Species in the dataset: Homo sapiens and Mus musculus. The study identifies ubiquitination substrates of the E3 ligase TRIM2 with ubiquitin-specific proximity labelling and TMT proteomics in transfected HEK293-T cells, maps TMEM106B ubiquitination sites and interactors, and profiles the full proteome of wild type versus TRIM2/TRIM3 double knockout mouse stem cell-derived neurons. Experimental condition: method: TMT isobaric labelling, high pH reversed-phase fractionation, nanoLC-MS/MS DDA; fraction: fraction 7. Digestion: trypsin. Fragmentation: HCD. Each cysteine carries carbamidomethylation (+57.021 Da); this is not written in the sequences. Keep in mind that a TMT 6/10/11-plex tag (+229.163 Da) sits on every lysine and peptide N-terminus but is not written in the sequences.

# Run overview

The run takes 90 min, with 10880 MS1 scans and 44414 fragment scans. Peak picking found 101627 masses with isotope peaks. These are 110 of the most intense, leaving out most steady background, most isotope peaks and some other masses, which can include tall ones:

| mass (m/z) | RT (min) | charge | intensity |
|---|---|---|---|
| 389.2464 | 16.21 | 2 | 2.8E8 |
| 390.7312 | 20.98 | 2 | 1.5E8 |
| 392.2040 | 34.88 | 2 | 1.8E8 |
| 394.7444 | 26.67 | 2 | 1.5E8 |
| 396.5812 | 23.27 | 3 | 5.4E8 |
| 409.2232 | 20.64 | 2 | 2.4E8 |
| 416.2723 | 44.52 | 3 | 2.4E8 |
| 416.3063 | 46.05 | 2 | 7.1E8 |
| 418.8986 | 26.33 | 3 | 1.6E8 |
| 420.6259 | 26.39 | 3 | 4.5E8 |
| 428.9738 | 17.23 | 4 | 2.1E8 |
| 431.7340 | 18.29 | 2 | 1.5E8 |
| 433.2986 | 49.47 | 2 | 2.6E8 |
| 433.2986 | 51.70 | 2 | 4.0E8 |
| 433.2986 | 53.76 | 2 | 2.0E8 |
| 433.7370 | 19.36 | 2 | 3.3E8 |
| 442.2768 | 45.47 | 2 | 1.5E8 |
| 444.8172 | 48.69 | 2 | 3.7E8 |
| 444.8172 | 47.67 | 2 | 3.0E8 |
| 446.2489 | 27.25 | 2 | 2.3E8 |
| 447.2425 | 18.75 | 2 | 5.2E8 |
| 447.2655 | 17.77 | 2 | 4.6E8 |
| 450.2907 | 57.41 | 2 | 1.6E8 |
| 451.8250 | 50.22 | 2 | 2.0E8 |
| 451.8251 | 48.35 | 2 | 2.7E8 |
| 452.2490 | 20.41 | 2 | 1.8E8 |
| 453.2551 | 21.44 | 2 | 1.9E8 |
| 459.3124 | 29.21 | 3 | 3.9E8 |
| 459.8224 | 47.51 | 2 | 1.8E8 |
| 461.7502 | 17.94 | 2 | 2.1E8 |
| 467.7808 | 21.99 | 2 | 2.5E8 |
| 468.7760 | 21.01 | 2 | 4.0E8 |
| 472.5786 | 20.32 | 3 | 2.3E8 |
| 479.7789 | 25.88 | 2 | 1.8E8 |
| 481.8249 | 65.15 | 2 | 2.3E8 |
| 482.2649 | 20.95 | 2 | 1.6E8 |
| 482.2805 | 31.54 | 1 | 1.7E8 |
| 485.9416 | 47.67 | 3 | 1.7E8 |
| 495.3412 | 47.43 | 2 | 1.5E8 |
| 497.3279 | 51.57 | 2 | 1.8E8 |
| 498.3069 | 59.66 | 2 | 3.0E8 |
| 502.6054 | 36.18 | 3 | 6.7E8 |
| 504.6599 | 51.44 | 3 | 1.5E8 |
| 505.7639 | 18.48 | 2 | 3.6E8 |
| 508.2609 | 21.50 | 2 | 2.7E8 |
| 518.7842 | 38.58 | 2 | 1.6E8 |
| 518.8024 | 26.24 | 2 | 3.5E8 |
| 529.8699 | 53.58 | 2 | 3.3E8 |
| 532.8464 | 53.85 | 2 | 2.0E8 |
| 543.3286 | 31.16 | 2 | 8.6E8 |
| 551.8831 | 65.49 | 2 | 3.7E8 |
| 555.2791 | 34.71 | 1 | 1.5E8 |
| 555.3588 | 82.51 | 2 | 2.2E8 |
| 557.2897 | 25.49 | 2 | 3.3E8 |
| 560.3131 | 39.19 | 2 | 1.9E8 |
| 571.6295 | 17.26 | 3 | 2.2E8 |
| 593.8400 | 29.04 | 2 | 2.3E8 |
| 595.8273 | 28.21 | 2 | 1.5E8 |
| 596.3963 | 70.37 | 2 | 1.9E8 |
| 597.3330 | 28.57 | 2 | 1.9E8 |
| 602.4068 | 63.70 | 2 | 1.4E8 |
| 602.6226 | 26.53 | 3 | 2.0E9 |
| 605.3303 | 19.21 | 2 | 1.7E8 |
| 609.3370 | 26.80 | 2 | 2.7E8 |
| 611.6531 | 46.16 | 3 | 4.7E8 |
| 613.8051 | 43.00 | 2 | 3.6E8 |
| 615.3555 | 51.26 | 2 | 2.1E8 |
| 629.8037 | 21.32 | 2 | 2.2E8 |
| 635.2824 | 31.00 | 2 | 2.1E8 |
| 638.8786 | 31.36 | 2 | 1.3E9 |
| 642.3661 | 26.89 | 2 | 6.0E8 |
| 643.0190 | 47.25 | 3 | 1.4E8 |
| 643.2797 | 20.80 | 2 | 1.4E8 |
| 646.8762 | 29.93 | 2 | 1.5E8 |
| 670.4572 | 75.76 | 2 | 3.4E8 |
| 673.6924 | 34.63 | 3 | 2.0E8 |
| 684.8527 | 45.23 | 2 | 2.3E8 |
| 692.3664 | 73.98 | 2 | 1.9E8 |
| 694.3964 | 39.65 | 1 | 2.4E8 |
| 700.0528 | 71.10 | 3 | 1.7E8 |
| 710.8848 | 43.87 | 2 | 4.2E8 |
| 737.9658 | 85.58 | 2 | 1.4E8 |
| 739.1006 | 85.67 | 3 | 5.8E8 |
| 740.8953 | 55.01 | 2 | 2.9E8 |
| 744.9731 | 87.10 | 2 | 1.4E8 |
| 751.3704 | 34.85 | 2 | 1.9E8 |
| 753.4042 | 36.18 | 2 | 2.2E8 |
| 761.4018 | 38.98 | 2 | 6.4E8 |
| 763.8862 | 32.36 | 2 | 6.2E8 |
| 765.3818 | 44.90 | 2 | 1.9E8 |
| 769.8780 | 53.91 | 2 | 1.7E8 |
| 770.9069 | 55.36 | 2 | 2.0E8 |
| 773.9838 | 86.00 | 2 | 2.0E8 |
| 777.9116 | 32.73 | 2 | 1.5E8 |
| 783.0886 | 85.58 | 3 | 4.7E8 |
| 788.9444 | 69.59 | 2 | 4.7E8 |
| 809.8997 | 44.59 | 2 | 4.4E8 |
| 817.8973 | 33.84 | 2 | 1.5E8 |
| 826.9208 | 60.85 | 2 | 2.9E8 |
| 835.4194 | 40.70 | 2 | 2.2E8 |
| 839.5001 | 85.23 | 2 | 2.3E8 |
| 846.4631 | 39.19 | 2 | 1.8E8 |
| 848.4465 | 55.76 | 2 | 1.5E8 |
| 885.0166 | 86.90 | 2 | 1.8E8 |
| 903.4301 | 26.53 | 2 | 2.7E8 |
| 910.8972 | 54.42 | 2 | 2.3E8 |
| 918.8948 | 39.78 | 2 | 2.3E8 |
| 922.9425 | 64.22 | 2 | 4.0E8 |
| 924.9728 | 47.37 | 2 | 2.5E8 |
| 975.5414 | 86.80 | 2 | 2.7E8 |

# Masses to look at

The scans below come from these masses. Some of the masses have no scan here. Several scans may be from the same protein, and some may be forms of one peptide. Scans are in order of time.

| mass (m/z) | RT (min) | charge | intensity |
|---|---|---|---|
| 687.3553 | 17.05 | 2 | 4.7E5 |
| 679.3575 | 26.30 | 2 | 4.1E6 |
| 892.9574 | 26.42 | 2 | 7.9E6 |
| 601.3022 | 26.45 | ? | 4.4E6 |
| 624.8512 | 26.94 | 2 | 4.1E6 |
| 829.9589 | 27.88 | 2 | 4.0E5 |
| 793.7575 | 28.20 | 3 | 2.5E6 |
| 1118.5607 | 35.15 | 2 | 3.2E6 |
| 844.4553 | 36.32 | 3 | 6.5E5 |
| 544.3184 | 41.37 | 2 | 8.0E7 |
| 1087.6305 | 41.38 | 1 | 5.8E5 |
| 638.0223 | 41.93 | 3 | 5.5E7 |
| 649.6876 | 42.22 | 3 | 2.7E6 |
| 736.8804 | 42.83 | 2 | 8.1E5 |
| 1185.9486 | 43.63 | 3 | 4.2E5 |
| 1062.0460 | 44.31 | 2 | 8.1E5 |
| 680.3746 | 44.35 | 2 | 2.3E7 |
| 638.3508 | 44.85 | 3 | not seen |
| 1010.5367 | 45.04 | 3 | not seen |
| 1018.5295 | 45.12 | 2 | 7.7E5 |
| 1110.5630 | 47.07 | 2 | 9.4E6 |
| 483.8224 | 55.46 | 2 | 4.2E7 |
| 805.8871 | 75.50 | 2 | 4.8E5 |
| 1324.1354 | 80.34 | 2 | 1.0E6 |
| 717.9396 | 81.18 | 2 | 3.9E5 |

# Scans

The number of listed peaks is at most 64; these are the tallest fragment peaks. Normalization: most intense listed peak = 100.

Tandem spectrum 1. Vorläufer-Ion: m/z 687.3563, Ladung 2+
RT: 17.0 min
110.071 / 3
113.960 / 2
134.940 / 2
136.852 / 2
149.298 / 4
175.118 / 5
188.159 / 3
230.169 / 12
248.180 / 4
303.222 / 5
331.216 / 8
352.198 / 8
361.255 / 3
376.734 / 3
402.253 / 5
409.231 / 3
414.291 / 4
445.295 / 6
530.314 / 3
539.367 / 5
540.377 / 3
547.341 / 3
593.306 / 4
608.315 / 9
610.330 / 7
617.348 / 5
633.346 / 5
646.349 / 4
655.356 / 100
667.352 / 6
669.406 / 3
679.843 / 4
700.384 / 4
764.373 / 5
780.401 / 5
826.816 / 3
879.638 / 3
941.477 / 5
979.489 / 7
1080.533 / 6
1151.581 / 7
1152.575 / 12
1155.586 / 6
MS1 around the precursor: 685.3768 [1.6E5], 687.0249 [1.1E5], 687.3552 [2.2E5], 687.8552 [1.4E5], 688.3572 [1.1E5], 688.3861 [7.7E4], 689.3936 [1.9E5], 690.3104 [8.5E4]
Candidate: TAQSM(+15.99)PSGPPR (prob. 0.99)
Fragment assignments:
175.118,y1
230.169,intact tag
303.222,a1
331.216,b1
352.198,y3-NH3
402.253,b2
530.314,b3
593.306,y6-NH3
610.330,y6
617.348,b4
655.356,precursor-CH4SO²⁺
700.384,b5-CH4SO
764.373,b5
780.401,y8-CH4SO
979.489,y10-CH4SO

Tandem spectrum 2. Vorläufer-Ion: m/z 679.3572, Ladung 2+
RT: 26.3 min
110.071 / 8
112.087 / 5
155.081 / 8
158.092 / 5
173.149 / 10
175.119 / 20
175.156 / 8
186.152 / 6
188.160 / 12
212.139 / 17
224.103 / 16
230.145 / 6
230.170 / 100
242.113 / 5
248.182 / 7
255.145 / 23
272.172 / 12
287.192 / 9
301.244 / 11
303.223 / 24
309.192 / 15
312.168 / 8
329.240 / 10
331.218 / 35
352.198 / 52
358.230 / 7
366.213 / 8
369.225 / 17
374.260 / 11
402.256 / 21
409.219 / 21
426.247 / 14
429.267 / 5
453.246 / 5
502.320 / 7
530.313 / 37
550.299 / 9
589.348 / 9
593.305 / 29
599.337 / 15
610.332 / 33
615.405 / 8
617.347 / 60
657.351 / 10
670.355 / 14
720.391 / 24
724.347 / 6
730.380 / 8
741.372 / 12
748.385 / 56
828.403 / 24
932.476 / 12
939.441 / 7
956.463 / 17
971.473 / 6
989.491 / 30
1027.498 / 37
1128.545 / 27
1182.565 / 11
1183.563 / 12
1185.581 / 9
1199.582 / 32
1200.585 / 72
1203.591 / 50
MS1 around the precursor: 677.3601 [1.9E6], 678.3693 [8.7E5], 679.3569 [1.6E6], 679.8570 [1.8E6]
Relative to scan 1, the neutral mass is about 16.00 Da lighter. Shared peaks include that scan's b1, b2, b3, b4, y1 and y6. Moved by the same mass: that scan's b5 to 748.385.
Candidate: TAQSMPSGPPR (prob. 0.99)
Fragment assignments:
112.087,R-NH3 immonium
155.081,int. GP
158.092,y1-NH3
175.119,y1
224.103,int. PSG-H2O
230.170,intact tag
242.113,int. PSG
255.145,y2-NH3
272.172,y2
303.223,a1
331.218,b1
352.198,y3-NH3
369.225,y3
374.260,a2
402.256,b2
409.219,y4-NH3
426.247,y4
502.320,a3
530.313,b3
589.348,a4
593.305,y6-NH3
599.337,b4-H2O
610.332,y6
617.347,b4
670.355,precursor-H2O²⁺
720.391,a5
724.347,y7-NH3
730.380,b5-H2O
741.372,y7
748.385,b5
828.403,y8
932.476,b7
939.441,y9-NH3
956.463,y9
989.491,b8
1027.498,y10

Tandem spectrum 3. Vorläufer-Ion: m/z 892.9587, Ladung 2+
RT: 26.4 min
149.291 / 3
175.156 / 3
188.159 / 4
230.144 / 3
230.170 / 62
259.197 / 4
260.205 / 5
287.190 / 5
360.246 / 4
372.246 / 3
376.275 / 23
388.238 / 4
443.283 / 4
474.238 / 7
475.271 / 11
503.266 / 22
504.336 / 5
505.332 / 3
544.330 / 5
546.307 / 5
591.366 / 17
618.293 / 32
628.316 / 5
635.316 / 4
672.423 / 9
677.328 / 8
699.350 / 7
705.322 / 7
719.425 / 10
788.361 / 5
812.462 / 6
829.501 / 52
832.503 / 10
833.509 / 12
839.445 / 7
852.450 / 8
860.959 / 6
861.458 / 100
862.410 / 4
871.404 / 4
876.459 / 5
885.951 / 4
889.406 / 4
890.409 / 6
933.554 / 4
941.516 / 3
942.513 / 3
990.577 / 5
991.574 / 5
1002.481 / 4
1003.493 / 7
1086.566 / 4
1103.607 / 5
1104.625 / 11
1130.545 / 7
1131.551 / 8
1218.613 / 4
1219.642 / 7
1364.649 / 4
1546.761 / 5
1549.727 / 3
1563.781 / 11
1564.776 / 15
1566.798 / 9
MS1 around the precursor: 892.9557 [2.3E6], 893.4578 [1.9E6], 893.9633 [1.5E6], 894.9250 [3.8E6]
Candidate: GTDDSM(+15.99)TLQSQK (prob. 0.99)
Fragment assignments:
230.170,intact tag
259.197,a1
287.190,b1
360.246,a2
376.275,y1
388.238,b2
475.271,a3
503.266,b3
504.336,y2
591.366,y3
618.293,b4
677.328,a5
705.322,b5
719.425,y4
788.361,b6-CH4SO
832.503,y5
860.959,precursor-CH4SO²⁺
889.406,b7-CH4SO
933.554,y6
1130.545,b9-CH4SO
1131.551,b9-CH4SO+i

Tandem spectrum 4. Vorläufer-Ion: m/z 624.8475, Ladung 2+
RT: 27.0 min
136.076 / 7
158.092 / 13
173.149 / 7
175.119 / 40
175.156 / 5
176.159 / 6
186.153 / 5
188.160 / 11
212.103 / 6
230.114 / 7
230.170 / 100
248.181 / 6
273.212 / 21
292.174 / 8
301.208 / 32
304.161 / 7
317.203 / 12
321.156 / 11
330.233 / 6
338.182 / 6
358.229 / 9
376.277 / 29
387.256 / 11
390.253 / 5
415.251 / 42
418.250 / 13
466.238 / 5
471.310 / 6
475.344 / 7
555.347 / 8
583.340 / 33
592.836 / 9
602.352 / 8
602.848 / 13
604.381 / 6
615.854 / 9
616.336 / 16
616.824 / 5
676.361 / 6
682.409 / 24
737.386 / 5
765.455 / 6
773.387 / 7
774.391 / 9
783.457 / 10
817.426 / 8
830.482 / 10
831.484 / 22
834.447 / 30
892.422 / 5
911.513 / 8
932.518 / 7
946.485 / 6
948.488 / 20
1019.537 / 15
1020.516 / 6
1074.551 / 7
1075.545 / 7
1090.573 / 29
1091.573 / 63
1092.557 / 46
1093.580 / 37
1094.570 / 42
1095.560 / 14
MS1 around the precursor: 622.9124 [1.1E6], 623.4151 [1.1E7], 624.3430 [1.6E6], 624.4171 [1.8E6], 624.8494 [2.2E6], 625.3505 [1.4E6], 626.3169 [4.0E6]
Candidate: ANPAVTQYR (prob. 0.99)
Fragment assignments:
136.076,Y immonium
158.092,y1-NH3
175.119,y1
230.170,intact tag
273.212,a1
301.208,b1
321.156,y2-NH3
338.182,y2
387.256,a2
415.251,b2
466.238,y3
555.347,a4
583.340,b4
616.336,precursor-NH3²⁺
682.409,b5
783.457,b6
817.426,y7-NH3
834.447,y7
911.513,b7
948.488,y8

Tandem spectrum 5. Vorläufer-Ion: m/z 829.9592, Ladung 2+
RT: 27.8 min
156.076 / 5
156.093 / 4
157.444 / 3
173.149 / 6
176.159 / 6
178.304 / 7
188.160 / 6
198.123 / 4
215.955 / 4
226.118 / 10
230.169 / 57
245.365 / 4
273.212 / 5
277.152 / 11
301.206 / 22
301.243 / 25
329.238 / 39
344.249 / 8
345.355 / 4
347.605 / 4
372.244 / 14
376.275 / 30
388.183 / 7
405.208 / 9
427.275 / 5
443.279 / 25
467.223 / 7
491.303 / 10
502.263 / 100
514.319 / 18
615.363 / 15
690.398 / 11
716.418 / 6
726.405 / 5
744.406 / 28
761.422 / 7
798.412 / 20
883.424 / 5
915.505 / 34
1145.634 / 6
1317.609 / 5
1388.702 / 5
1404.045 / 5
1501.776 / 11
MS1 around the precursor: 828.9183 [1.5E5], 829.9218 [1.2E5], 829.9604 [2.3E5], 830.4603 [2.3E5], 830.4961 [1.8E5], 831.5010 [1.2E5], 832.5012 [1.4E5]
Candidate: AAAATEPGAGAADK (prob. 0.99)
Fragment assignments:
226.118,int. PGA
230.169,intact tag
273.212,a1
301.206,b1
344.249,a2
372.244,b2
376.275,y1
443.279,b3
491.303,y2
514.319,b4
615.363,b5
690.398,y5
726.405,b6-H2O
744.406,b6
761.422,y6
915.505,y8

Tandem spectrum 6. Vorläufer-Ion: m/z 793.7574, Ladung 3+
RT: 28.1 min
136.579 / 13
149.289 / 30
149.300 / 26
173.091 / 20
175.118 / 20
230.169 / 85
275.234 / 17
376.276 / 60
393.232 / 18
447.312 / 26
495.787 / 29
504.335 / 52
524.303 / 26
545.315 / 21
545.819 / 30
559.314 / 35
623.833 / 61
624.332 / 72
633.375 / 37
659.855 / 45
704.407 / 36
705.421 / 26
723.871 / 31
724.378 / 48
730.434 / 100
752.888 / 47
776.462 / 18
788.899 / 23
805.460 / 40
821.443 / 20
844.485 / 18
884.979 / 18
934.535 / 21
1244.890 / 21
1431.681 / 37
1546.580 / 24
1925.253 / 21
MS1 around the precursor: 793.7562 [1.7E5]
Candidate: KESGEGAEAEGATAEGAK (prob. 0.99)
Fragment assignments:
230.169,intact tag
376.276,y1
447.312,y2
504.335,y3
559.314,b7²⁺
623.833,b8²⁺
624.332,b8²⁺+i
633.375,y4
704.407,y5
723.871,b10²⁺
724.378,b10²⁺+i
788.899,y15²⁺
805.460,y6

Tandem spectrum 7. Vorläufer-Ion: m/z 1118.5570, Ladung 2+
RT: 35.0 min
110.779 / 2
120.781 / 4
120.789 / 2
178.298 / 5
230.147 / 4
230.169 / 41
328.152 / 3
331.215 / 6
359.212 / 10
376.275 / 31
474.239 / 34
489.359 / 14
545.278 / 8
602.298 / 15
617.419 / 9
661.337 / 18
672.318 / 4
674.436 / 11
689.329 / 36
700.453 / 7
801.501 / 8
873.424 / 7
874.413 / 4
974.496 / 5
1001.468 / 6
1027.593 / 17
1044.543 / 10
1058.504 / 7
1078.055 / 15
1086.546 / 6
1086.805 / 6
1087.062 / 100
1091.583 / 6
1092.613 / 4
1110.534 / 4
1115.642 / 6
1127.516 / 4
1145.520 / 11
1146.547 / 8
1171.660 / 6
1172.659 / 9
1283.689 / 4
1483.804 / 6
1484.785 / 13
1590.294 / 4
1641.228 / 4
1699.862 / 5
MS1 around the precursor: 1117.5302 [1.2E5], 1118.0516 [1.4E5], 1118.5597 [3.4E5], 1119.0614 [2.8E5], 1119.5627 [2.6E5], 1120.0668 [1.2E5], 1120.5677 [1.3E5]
Candidate: EDAGSPSQGSPETM(+15.99)QLK (prob. 0.99)
Fragment assignments:
230.169,intact tag
328.152,int. PET
331.215,a1
359.212,b1
376.275,y1
474.239,b2
489.359,y2
545.278,b3
602.298,b4
617.419,y3
661.337,a5
689.329,b5
700.453,y4-CH4SO
801.501,y5-CH4SO
873.424,b7
1001.468,b8
1027.593,y7-CH4SO
1058.504,b9
1091.583,y7
1127.516,b10-H2O
1145.520,b10

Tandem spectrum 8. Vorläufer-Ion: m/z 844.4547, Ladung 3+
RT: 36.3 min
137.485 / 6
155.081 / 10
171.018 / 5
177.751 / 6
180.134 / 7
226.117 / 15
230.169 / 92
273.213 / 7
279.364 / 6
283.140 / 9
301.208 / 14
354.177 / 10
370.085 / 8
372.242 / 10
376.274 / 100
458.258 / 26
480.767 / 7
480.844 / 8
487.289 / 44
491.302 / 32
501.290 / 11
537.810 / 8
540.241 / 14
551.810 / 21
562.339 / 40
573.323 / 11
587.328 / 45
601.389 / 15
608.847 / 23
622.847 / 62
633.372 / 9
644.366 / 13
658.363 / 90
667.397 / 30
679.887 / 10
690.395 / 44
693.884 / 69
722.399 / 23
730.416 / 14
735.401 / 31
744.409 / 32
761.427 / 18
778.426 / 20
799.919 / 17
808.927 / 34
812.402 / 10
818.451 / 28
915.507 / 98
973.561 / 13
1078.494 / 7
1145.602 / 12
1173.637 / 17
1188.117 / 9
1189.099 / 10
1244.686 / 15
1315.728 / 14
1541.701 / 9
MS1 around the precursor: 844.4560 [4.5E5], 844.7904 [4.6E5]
Against scan 5, this peptide measures about 872.44 Da heavier. The peaks in common include scan 5's b1, b2, y1, y2, y5, y6 and y8. Moved by the same mass: scan 5's b3 to 1315.728 (b9 here).
Candidate: AAEKDEAAAATEPGAGAADK (prob. 0.99)
Fragment assignments:
155.081,int. PG
226.117,int. PGA
230.169,intact tag
273.213,a1
283.140,int. PGAG
301.208,b1
354.177,int. PGAGA
372.242,b2
376.274,y1
458.258,y8²⁺
487.289,b5²⁺
491.302,y2
501.290,b3
551.810,b6²⁺
562.339,y3
587.328,b7²⁺
622.847,b8²⁺
633.372,y4
658.363,b9²⁺
690.395,y5
693.884,b10²⁺
735.401,b11-H2O²⁺
744.409,b11²⁺
761.427,y6
799.919,b12-H2O²⁺
808.927,b12²⁺
818.451,y7
915.507,y8
973.561,b5
1145.602,y10
1173.637,b7
1244.686,b8
1315.728,b9

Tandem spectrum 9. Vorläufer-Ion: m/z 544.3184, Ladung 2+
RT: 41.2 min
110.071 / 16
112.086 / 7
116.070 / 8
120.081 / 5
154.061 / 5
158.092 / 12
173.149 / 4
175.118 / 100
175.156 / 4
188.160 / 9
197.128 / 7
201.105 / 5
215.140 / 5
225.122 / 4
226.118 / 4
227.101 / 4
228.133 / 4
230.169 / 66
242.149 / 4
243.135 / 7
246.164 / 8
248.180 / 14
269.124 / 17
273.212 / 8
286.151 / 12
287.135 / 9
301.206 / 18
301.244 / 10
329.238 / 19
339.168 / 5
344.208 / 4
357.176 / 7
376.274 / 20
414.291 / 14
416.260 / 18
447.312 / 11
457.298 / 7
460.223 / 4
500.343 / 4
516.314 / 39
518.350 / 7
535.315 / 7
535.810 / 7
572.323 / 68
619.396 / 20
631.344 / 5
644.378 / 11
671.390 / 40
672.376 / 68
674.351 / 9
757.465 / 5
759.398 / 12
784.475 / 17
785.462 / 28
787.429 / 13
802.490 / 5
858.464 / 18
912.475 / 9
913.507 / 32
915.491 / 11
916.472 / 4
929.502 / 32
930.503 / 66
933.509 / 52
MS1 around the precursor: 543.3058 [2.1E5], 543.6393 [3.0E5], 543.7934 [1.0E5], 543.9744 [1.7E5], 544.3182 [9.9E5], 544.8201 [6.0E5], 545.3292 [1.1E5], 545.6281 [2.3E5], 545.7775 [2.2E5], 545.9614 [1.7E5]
Candidate: VQDVIER (prob. 0.98)
Fragment assignments:
112.086,R-NH3 immonium
158.092,y1-NH3
175.118,y1
230.169,intact tag
286.151,y2-H2O
287.135,y2-NH3
301.244,a1
329.238,b1
457.298,b2
516.314,y4
535.315,precursor-H2O²⁺
535.810,precursor-NH3²⁺
572.323,b3
631.344,y5
671.390,b4
759.398,y6
784.475,b5

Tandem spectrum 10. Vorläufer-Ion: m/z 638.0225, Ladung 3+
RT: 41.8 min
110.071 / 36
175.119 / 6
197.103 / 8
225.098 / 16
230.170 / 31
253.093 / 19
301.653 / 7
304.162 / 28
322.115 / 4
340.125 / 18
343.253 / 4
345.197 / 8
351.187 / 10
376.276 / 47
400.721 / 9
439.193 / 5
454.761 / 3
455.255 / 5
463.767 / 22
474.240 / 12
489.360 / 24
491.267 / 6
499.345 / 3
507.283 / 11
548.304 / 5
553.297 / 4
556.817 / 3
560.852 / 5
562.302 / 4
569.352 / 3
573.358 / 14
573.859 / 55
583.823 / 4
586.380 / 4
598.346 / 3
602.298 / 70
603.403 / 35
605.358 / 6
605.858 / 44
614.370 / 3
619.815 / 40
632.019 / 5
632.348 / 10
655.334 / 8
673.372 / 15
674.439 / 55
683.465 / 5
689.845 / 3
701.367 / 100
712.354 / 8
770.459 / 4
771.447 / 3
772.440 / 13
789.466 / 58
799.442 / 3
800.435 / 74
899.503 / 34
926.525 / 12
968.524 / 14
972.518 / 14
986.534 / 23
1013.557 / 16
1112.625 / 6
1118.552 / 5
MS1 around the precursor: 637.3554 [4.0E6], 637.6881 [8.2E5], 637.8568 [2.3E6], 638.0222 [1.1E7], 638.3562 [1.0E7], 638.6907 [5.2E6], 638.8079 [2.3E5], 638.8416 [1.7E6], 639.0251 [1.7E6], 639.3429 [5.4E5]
Candidate: DEQVVVSHDANLK (prob. 0.99)
Fragment assignments:
110.071,H immonium
197.103,int. SH-CO
225.098,int. SH
230.170,intact tag
253.093,int. HD
322.115,int. SHD-H2O
340.125,int. SHD
345.197,b1
376.276,y1
439.193,int. VSHD
454.761,y6-H2O²⁺
455.255,y6-NH3²⁺
463.767,y6²⁺
474.240,b2
489.360,y2
507.283,y7²⁺
548.304,y8-NH3²⁺
553.297,b8-H2O²⁺
556.817,y8²⁺
562.302,b8²⁺
586.380,y3-NH3
602.298,b3
603.403,y3
619.815,b9²⁺
632.019,precursor-H2O³⁺
632.348,precursor-NH3³⁺
655.334,b10²⁺
673.372,a4
674.439,y4
701.367,b4
712.354,b11²⁺
772.440,y5-NH3
789.466,y5
800.435,b5
899.503,b6
926.525,y6
968.524,b7-H2O
986.534,b7
1013.557,y7
1112.625,y8

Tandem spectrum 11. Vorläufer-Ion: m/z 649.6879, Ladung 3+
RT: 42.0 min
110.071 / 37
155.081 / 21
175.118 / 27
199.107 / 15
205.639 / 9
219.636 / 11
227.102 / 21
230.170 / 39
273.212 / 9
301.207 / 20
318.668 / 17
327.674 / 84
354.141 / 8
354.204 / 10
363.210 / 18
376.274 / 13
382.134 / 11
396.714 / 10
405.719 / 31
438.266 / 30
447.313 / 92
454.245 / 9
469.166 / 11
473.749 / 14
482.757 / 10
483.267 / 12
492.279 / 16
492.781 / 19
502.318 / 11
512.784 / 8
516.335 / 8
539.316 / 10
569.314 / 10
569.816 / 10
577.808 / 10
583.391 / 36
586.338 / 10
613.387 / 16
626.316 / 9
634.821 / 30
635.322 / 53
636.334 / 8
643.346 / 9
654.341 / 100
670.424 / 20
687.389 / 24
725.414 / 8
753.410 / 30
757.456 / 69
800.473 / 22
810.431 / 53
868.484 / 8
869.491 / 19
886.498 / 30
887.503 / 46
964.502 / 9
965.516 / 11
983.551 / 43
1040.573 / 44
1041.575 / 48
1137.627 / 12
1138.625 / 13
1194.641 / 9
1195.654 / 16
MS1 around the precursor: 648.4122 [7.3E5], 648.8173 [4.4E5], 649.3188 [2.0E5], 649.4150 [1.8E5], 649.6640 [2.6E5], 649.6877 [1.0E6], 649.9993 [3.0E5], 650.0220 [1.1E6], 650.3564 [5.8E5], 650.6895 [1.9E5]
Candidate: AHTDVGPGPESSPVLVR (prob. 0.99)
Fragment assignments:
110.071,H immonium
155.081,int. GP
175.118,y1
199.107,int. PE-CO
219.636,b2²⁺
227.102,int. PE
230.170,intact tag
273.212,a1
301.207,b1
318.668,b4-H2O²⁺
327.674,b4²⁺
354.141,int. HTD
396.714,b6-H2O²⁺
405.719,b6²⁺
438.266,b2
454.245,b7²⁺
473.749,b8-H2O²⁺
482.757,b8²⁺
492.279,y9²⁺
492.781,y9²⁺+i
539.316,b3
569.314,y11²⁺
569.816,y11²⁺+i
583.391,y5
636.334,b4-H2O
654.341,b4
670.424,y6
725.414,a5
753.410,b5
757.456,y7
810.431,b6
868.484,y8-H2O
886.498,y8
964.502,b8
983.551,y9
1040.573,y10
1041.575,y10+i
1137.627,y11
1138.625,y11+i
1194.641,y12

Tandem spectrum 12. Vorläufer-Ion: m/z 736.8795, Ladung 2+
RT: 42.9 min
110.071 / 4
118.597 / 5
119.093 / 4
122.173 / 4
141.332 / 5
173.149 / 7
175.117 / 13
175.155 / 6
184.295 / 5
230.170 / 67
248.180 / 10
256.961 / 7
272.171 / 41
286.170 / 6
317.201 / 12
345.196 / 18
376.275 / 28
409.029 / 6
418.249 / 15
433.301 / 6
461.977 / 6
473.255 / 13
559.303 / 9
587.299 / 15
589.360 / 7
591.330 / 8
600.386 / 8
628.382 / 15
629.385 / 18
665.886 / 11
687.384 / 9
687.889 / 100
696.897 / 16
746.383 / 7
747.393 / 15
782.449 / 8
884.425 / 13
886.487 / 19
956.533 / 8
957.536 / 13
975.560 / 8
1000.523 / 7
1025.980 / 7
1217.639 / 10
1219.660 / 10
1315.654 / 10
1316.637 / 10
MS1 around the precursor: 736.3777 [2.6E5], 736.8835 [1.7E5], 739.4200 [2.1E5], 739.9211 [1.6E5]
Candidate: not identified

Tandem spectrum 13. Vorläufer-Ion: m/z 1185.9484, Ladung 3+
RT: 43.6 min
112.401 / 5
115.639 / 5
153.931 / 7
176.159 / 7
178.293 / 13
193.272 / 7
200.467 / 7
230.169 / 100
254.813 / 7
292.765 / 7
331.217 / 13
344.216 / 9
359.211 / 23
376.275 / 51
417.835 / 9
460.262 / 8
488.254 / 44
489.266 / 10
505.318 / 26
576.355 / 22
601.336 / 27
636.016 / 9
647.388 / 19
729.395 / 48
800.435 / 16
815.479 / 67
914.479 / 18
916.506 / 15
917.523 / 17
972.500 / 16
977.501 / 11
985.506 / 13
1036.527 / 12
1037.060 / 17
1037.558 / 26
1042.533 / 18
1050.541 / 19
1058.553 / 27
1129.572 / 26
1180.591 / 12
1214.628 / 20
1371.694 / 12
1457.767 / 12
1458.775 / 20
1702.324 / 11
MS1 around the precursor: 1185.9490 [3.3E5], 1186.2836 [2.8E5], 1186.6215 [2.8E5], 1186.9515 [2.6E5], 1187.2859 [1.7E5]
Candidate: EELQANGSAPAADKEEPASGSAATPAAAEK (prob. 0.98)
Fragment assignments:
230.169,intact tag
331.217,a1
359.211,b1
376.275,y1
460.262,a2
488.254,b2
505.318,y2
576.355,y3
601.336,b3
647.388,y4
729.395,b4
800.435,b5
815.479,y6
914.479,b6
985.506,b15²⁺
1037.060,y17²⁺
1037.558,y17²⁺+i
1129.572,b9
1457.767,y14
1458.775,y14+i

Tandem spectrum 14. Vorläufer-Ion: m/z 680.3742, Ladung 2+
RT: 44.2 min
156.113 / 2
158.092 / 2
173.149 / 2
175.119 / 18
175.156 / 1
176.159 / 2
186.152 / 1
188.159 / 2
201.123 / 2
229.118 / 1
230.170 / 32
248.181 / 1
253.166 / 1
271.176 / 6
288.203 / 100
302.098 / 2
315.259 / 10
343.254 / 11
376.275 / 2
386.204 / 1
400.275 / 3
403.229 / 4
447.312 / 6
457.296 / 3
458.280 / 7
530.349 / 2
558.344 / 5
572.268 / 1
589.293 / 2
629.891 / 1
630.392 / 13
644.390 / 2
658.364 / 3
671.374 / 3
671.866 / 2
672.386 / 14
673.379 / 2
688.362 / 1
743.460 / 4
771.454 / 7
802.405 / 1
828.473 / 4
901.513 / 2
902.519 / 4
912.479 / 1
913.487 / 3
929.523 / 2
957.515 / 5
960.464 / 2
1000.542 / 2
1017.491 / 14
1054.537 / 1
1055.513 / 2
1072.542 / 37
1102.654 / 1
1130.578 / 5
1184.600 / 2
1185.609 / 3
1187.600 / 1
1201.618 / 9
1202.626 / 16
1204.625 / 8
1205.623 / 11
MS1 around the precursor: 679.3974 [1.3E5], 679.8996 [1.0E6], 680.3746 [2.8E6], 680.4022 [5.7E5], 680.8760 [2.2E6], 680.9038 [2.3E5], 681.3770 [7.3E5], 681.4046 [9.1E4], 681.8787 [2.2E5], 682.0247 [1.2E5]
Candidate: IGGTNVGEDIR (prob. 0.99)
Fragment assignments:
158.092,y1-NH3
175.119,y1
201.123,int. DI-CO
229.118,int. DI
230.170,intact tag
271.176,y2-NH3
288.203,y2
302.098,int. GED
315.259,a1
343.254,b1
386.204,y3-NH3
400.275,b2
403.229,y3
457.296,b3
530.349,a4
558.344,b4
572.268,y5-NH3
589.293,y5
644.390,a5
671.374,precursor-H2O²⁺
671.866,precursor-NH3²⁺
672.386,b5
688.362,y6
743.460,a6
771.454,b6
802.405,y7
828.473,b7
929.523,a8
957.515,b8
960.464,y9
1017.491,y10
1054.537,b9-H2O
1055.513,b9-NH3
1072.542,b9

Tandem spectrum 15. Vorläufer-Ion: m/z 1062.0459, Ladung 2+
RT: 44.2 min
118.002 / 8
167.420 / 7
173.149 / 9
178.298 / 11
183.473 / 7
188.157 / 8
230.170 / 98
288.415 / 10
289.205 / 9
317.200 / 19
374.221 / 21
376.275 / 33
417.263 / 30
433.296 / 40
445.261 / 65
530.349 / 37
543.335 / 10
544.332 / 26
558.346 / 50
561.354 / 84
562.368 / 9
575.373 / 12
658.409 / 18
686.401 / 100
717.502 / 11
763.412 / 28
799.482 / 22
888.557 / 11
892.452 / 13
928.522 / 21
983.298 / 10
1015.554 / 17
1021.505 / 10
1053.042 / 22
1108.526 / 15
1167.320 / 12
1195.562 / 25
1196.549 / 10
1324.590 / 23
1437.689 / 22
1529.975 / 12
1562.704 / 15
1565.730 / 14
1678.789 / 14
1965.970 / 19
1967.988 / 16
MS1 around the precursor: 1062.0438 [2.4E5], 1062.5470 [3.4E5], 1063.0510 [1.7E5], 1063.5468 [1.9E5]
Candidate: SGALQIESSEESDQGK (prob. 0.99)
Fragment assignments:
230.170,intact tag
289.205,a1
317.200,b1
374.221,b2
376.275,y1
417.263,a3
433.296,y2
445.261,b3
530.349,a4
544.332,y3-NH3
558.346,b4
561.354,y3
658.409,a5
686.401,b5
763.412,y5
799.482,b6
892.452,y6
928.522,b7
1015.554,b8
1021.505,y7
1053.042,precursor-H2O²⁺
1108.526,y8
1195.562,y9
1324.590,y10
1437.689,y11
1565.730,y12

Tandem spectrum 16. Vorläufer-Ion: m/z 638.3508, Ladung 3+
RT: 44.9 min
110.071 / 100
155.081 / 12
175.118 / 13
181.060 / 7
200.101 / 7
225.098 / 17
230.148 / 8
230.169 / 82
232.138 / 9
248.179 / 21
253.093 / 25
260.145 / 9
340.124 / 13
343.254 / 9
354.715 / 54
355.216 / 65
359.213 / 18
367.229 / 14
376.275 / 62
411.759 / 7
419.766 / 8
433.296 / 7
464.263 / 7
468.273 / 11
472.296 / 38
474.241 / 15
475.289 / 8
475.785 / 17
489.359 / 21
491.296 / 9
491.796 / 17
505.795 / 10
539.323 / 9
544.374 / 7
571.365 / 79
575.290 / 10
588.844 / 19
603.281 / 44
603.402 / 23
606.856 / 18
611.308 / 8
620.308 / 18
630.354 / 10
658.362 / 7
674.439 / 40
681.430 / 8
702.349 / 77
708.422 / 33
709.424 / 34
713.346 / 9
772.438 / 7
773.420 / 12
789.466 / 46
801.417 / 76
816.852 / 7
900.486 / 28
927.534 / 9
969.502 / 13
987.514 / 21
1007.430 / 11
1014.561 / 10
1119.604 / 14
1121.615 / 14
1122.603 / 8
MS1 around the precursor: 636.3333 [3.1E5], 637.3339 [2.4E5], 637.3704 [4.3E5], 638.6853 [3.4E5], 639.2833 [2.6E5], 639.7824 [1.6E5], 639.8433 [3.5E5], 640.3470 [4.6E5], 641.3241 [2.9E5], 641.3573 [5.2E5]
Relative to scan 10, the neutral mass is about 0.98 Da heavier. Shared peaks include that scan's b2, y1, y2, y3, y4 and y5. Moved by the same mass: that scan's b3 to 603.281, b4 to 702.349, b5 to 801.417, b6 to 900.486, b7 to 987.514.
Candidate: DEQ(+0.98)VVVSHDANLK (prob. 0.98)
Fragment assignments:
110.071,H immonium
225.098,int. SH
230.169,intact tag
253.093,int. HD
340.124,int. SHD
376.275,y1
474.241,b2
489.359,y2
575.290,a3
603.281,b3
603.402,y3
620.308,b9²⁺
674.439,y4
702.349,b4
772.438,y5-NH3
773.420,a5
789.466,y5
801.417,b5
900.486,b6
969.502,b7-H2O
987.514,b7

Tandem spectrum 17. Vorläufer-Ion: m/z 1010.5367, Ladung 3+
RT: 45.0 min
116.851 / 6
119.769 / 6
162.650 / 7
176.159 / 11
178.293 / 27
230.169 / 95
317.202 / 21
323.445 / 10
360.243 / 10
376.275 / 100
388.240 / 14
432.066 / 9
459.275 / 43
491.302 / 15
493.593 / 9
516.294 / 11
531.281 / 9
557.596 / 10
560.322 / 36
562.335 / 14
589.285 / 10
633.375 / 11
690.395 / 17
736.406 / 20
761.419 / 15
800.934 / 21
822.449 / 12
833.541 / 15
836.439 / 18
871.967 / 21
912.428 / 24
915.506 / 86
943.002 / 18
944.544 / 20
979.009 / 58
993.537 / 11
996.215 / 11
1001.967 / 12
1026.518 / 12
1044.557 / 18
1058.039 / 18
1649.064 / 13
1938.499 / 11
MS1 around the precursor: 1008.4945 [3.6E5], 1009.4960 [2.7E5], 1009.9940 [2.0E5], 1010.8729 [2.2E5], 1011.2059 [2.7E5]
Against scan 8, the neutral mass is about 498.25 Da heavier. The peaks in common include scan 8's y1, y2, y3, y4, y5 and y8. Shifted by that mass, divided by the ion's charge: that scan's b5²⁺ to 736.406 (b11²⁺ here), b6²⁺ to 800.934 (b12²⁺ here), b7²⁺ to 836.439 (b13²⁺ here), b8²⁺ to 871.967 (b14²⁺ here), b10²⁺ to 943.002 (b16²⁺ here).
Candidate: SAATPAAAEKDEAAAATEPGAGAADK (prob. 0.99)
Fragment assignments:
230.169,intact tag
317.202,b1
360.243,a2
376.275,y1
388.240,b2
459.275,b3
491.302,y2
560.322,b4
562.335,y3
633.375,y4
690.395,y5
736.406,b11²⁺
800.934,b12²⁺
836.439,b13²⁺
871.967,b14²⁺
915.506,y8
943.002,b16²⁺
993.537,b17²⁺
1044.557,y9
1058.039,b18²⁺

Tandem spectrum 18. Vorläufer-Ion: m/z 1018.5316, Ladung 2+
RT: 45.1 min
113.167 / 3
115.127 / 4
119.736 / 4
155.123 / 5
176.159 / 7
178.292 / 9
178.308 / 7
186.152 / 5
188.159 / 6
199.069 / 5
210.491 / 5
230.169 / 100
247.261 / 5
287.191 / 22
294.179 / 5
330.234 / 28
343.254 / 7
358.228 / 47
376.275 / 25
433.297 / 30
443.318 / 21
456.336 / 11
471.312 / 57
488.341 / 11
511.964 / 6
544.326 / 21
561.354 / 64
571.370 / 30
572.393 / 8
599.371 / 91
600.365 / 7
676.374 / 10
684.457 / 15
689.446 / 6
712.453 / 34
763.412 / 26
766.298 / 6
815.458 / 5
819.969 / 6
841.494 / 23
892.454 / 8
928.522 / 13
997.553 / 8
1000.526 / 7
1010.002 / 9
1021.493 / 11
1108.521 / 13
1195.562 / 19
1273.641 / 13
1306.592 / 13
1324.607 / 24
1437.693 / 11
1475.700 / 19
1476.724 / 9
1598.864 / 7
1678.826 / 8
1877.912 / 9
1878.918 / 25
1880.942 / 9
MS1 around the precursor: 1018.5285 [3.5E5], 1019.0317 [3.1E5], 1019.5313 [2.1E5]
Against scan 15, this peptide measures about 87.03 Da lighter. Recurring here: scan 15's y3, y5, y6, y7, y8, y9, y10 and y11. Moved by the same mass: that scan's b2 to 287.191 (b1 here), b3 to 358.228 (b2 here), b4 to 471.312 (b3 here), b5 to 599.371 (b4 here), b6 to 712.453 (b5 here).
Candidate: GALQIESSEESDQGK (prob. 0.99)
Fragment assignments:
230.169,intact tag
287.191,b1
330.234,a2
358.228,b2
376.275,y1
433.297,y2
443.318,a3
471.312,b3
544.326,y3-NH3
561.354,y3
571.370,a4
599.371,b4
676.374,y4
684.457,a5
712.453,b5
763.412,y5
841.494,b6
892.454,y6
928.522,b7
997.553,b8-H2O
1021.493,y7
1108.521,y8
1195.562,y9
1273.641,b10
1306.592,y10-H2O
1324.607,y10
1437.693,y11
1475.700,b12
1678.826,y13

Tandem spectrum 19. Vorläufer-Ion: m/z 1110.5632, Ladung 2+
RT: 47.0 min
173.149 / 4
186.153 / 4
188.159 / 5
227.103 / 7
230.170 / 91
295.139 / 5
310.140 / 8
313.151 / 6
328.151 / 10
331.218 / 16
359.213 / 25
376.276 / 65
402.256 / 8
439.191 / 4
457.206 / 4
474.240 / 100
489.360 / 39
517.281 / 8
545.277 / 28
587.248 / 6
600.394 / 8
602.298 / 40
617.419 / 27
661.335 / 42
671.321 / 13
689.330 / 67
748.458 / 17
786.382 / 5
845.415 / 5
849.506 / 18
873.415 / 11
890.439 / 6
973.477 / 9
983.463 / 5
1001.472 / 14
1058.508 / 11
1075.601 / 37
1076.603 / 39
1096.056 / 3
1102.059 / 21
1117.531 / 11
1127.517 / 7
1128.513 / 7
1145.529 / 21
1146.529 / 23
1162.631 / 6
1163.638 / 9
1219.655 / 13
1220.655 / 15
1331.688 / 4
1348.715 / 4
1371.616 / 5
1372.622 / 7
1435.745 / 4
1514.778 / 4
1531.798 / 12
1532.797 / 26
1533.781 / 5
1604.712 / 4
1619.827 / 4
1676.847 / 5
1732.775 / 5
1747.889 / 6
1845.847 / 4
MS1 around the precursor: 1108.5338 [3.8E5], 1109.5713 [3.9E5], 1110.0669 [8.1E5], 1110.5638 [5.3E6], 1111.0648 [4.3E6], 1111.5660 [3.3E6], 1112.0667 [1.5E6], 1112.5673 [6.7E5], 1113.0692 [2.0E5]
Against scan 7, this peptide measures about 15.99 Da lighter. Recurring here: that scan's b4, b5, b7, b8, b10, y1, y2 and y3. Moved by the same mass: that scan's y7 to 1075.601.
Candidate: EDAGSPSQGSPETMQLK (prob. 0.99)
Fragment assignments:
227.103,int. PE
230.170,intact tag
295.139,int. PSQ-H2O
310.140,int. PET-H2O
313.151,int. PSQ
328.151,int. PET
331.218,a1
359.213,b1
376.276,y1
457.206,int. PSQGS
474.240,b2
489.360,y2
517.281,a3
545.277,b3
587.248,int. PETMQ
600.394,y3-NH3
602.298,b4
617.419,y3
661.335,a5
671.321,b5-H2O
689.330,b5
748.458,y4
786.382,b6
845.415,a7
849.506,y5
873.415,b7
973.477,a8
983.463,b8-H2O
1001.472,b8
1075.601,y7
1076.603,y7+i
1102.059,precursor-NH3²⁺
1117.531,a10
1127.517,b10-H2O
1128.513,b10-H2O+i
1145.529,b10
1146.529,b10+i
1162.631,y8
1163.638,y8+i
1219.655,y9
1220.655,y9+i
1371.616,b12
1372.622,b12+i
1514.778,y12-NH3
1531.798,y12

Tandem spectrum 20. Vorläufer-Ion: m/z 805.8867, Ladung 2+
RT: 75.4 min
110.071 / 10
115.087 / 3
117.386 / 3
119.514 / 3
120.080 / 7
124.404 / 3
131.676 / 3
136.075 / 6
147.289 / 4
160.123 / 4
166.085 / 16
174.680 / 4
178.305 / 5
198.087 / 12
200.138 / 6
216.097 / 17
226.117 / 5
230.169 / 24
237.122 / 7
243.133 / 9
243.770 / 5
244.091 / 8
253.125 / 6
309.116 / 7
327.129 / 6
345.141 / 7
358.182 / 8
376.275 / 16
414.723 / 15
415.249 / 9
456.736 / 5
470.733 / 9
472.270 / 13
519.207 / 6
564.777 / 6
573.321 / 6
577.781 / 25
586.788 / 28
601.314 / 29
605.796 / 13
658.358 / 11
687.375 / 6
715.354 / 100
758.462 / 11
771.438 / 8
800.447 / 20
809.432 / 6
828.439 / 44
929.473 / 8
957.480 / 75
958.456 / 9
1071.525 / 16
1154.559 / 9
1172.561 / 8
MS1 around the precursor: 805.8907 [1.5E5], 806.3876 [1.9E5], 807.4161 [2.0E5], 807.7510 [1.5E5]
Candidate: GGAGENLENTMAAF (prob. 0.99)
Fragment assignments:
120.080,F immonium
166.085,y1
198.087,int. NT-H2O
216.097,int. NT
230.169,intact tag
237.122,y2
243.133,int. LE
244.091,int. EN
327.129,int. ENT-H2O
345.141,int. ENT
415.249,b3
472.270,b4
573.321,a5
601.314,b5
715.354,b6
800.447,a7
828.439,b7
957.480,b8
1071.525,b9
1154.559,b10-H2O
1172.561,b10

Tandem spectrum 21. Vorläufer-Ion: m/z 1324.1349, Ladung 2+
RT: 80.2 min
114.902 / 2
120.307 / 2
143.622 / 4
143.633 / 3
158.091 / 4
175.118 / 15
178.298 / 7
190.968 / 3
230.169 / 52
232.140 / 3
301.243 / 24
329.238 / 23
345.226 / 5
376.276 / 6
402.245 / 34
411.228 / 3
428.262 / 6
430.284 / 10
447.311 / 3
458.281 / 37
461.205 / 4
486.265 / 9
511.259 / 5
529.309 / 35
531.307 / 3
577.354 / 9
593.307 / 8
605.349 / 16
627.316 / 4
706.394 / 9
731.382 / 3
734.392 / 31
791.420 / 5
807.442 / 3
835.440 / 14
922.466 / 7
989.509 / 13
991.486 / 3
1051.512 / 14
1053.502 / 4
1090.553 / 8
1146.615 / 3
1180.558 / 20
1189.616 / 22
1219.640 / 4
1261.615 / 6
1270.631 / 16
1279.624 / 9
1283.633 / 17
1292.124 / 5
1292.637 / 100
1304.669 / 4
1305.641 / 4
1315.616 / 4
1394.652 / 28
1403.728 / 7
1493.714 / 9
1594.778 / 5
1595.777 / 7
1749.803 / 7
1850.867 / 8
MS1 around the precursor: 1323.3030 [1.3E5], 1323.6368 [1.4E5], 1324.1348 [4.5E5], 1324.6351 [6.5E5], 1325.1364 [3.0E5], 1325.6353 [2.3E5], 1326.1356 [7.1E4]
Candidate: VEFETSEEVDVTPTFDTM(+15.99)GLR (prob. 0.99)
Fragment assignments:
158.091,y1-NH3
175.118,y1
230.169,intact tag
301.243,a1
329.238,b1
345.226,y3
428.262,y4-CH4SO
430.284,a2
458.281,b2
461.205,int. PTFD
529.309,y5-CH4SO
577.354,a3
593.307,y5
605.349,b3
627.316,y11²⁺
706.394,a4
734.392,b4
807.442,a5
835.440,b5
922.466,b6
989.509,y9-CH4SO
1051.512,b7
1053.502,y9
1090.553,y10-CH4SO
1180.558,b8
1189.616,y11-CH4SO
1261.615,b9-H2O
1279.624,b9
1315.616,precursor-NH3²⁺
1394.652,b10
1493.714,b11
1594.778,b12
1595.777,b12+i

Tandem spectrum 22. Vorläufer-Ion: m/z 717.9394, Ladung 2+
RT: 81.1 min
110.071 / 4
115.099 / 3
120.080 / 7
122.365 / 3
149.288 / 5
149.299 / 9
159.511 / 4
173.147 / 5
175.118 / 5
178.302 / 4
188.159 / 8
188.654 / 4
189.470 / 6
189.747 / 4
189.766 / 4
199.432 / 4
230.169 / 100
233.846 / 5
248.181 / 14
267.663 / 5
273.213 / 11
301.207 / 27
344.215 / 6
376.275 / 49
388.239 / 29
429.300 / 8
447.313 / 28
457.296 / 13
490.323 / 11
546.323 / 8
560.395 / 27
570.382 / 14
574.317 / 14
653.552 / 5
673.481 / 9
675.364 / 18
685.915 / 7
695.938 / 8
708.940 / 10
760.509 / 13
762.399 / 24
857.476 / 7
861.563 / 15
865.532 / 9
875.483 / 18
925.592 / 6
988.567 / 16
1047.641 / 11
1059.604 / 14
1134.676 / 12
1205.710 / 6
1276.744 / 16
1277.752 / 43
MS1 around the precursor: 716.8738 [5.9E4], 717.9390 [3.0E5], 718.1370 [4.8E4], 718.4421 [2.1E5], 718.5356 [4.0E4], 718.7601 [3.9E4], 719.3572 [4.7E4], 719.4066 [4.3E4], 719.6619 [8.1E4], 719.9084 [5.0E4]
Candidate: ASWTSILAK (prob. 0.99)
Fragment assignments:
230.169,intact tag
273.213,a1
301.207,b1
376.275,y1
388.239,b2
429.300,y2-H2O
447.313,y2
546.323,a3
560.395,y3
574.317,b3
673.481,y4
675.364,b4
708.940,precursor-H2O²⁺
760.509,y5
762.399,b5
857.476,b6-H2O
861.563,y6
875.483,b6
988.567,b7
1047.641,y7
1059.604,b8
1134.676,y8

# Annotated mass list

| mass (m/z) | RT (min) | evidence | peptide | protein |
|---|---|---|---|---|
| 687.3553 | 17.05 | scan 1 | TAQSM(+15.99)PSGPPR | a variant or close relative of Ptprf |
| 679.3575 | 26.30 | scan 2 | TAQSMPSGPPR | a variant or close relative of Ptprf |
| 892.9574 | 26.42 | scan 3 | GTDDSM(+15.99)TLQSQK | Sap18 |
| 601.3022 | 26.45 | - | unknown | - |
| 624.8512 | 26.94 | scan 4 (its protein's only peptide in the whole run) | ANPAVTQYR | Kirrel3 (rests on one peptide) |
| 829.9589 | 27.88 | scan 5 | AAAATEPGAGAADK | Marcks |
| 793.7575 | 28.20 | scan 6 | KESGEGAEAEGATAEGAK | Marcks |
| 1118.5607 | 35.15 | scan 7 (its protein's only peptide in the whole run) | EDAGSPSQGSPETM(+15.99)QLK | Slc7a6 (rests on one peptide) |
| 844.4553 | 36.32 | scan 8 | AAEKDEAAAATEPGAGAADK | Marcks |
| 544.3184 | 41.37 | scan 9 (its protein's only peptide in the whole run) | VQDVIER | Adam17 (rests on one peptide) |
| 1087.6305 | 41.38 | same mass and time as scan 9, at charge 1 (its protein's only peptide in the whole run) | VQDVIER | Adam17 (rests on one peptide) |
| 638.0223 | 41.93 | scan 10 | DEQVVVSHDANLK | Gdpd1 |
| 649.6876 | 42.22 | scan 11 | AHTDVGPGPESSPVLVR | Ptprf |
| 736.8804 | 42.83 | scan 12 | unknown | - |
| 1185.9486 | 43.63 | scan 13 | EELQANGSAPAADKEEPASGSAATPAAAEK | Marcks |
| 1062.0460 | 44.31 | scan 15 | SGALQIESSEESDQGK | Ptprf |
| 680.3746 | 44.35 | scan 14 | IGGTNVGEDIR | Eif4a3 |
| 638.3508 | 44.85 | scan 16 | DEQ(+0.98)VVVSHDANLK | Gdpd1 |
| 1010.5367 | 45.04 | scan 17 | SAATPAAAEKDEAAAATEPGAGAADK | Marcks |
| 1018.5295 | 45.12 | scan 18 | GALQIESSEESDQGK | Ptprf |
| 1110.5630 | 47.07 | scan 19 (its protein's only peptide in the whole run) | EDAGSPSQGSPETMQLK | Slc7a6 (rests on one peptide) |
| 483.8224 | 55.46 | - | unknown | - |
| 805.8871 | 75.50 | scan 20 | GGAGENLENTMAAF | Gdpd1 |
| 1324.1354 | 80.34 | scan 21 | VEFETSEEVDVTPTFDTM(+15.99)GLR | Eif4a3 |
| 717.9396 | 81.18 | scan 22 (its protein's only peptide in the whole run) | ASWTSILAK | Tbc1d13 (rests on one peptide) |

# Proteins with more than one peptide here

- Scans 1, 2, 11, 15 and 18: 4 peptides of Receptor-type tyrosine-protein phosphatase F (Ptprf, A2A8L5) or of its close relatives.
- Scans 5, 6, 8, 13 and 17: 5 peptides of Myristoylated alanine-rich C-kinase substrate (Marcks, P26645). These scans cover residues 56-101 and 169-186 of its 309 residues.
- Scans 10, 16 and 20: 2 peptides of Lysophospholipase D GDPD1 (Gdpd1, Q9CRY7). These scans cover residues 47-60 and 80-92 of its 314 residues.
- Scans 14 and 21: 2 peptides of Eukaryotic initiation factor 4A-III (Eif4a3, Q91VC3). These scans cover residues 26-46 and 141-151 of its 411 residues.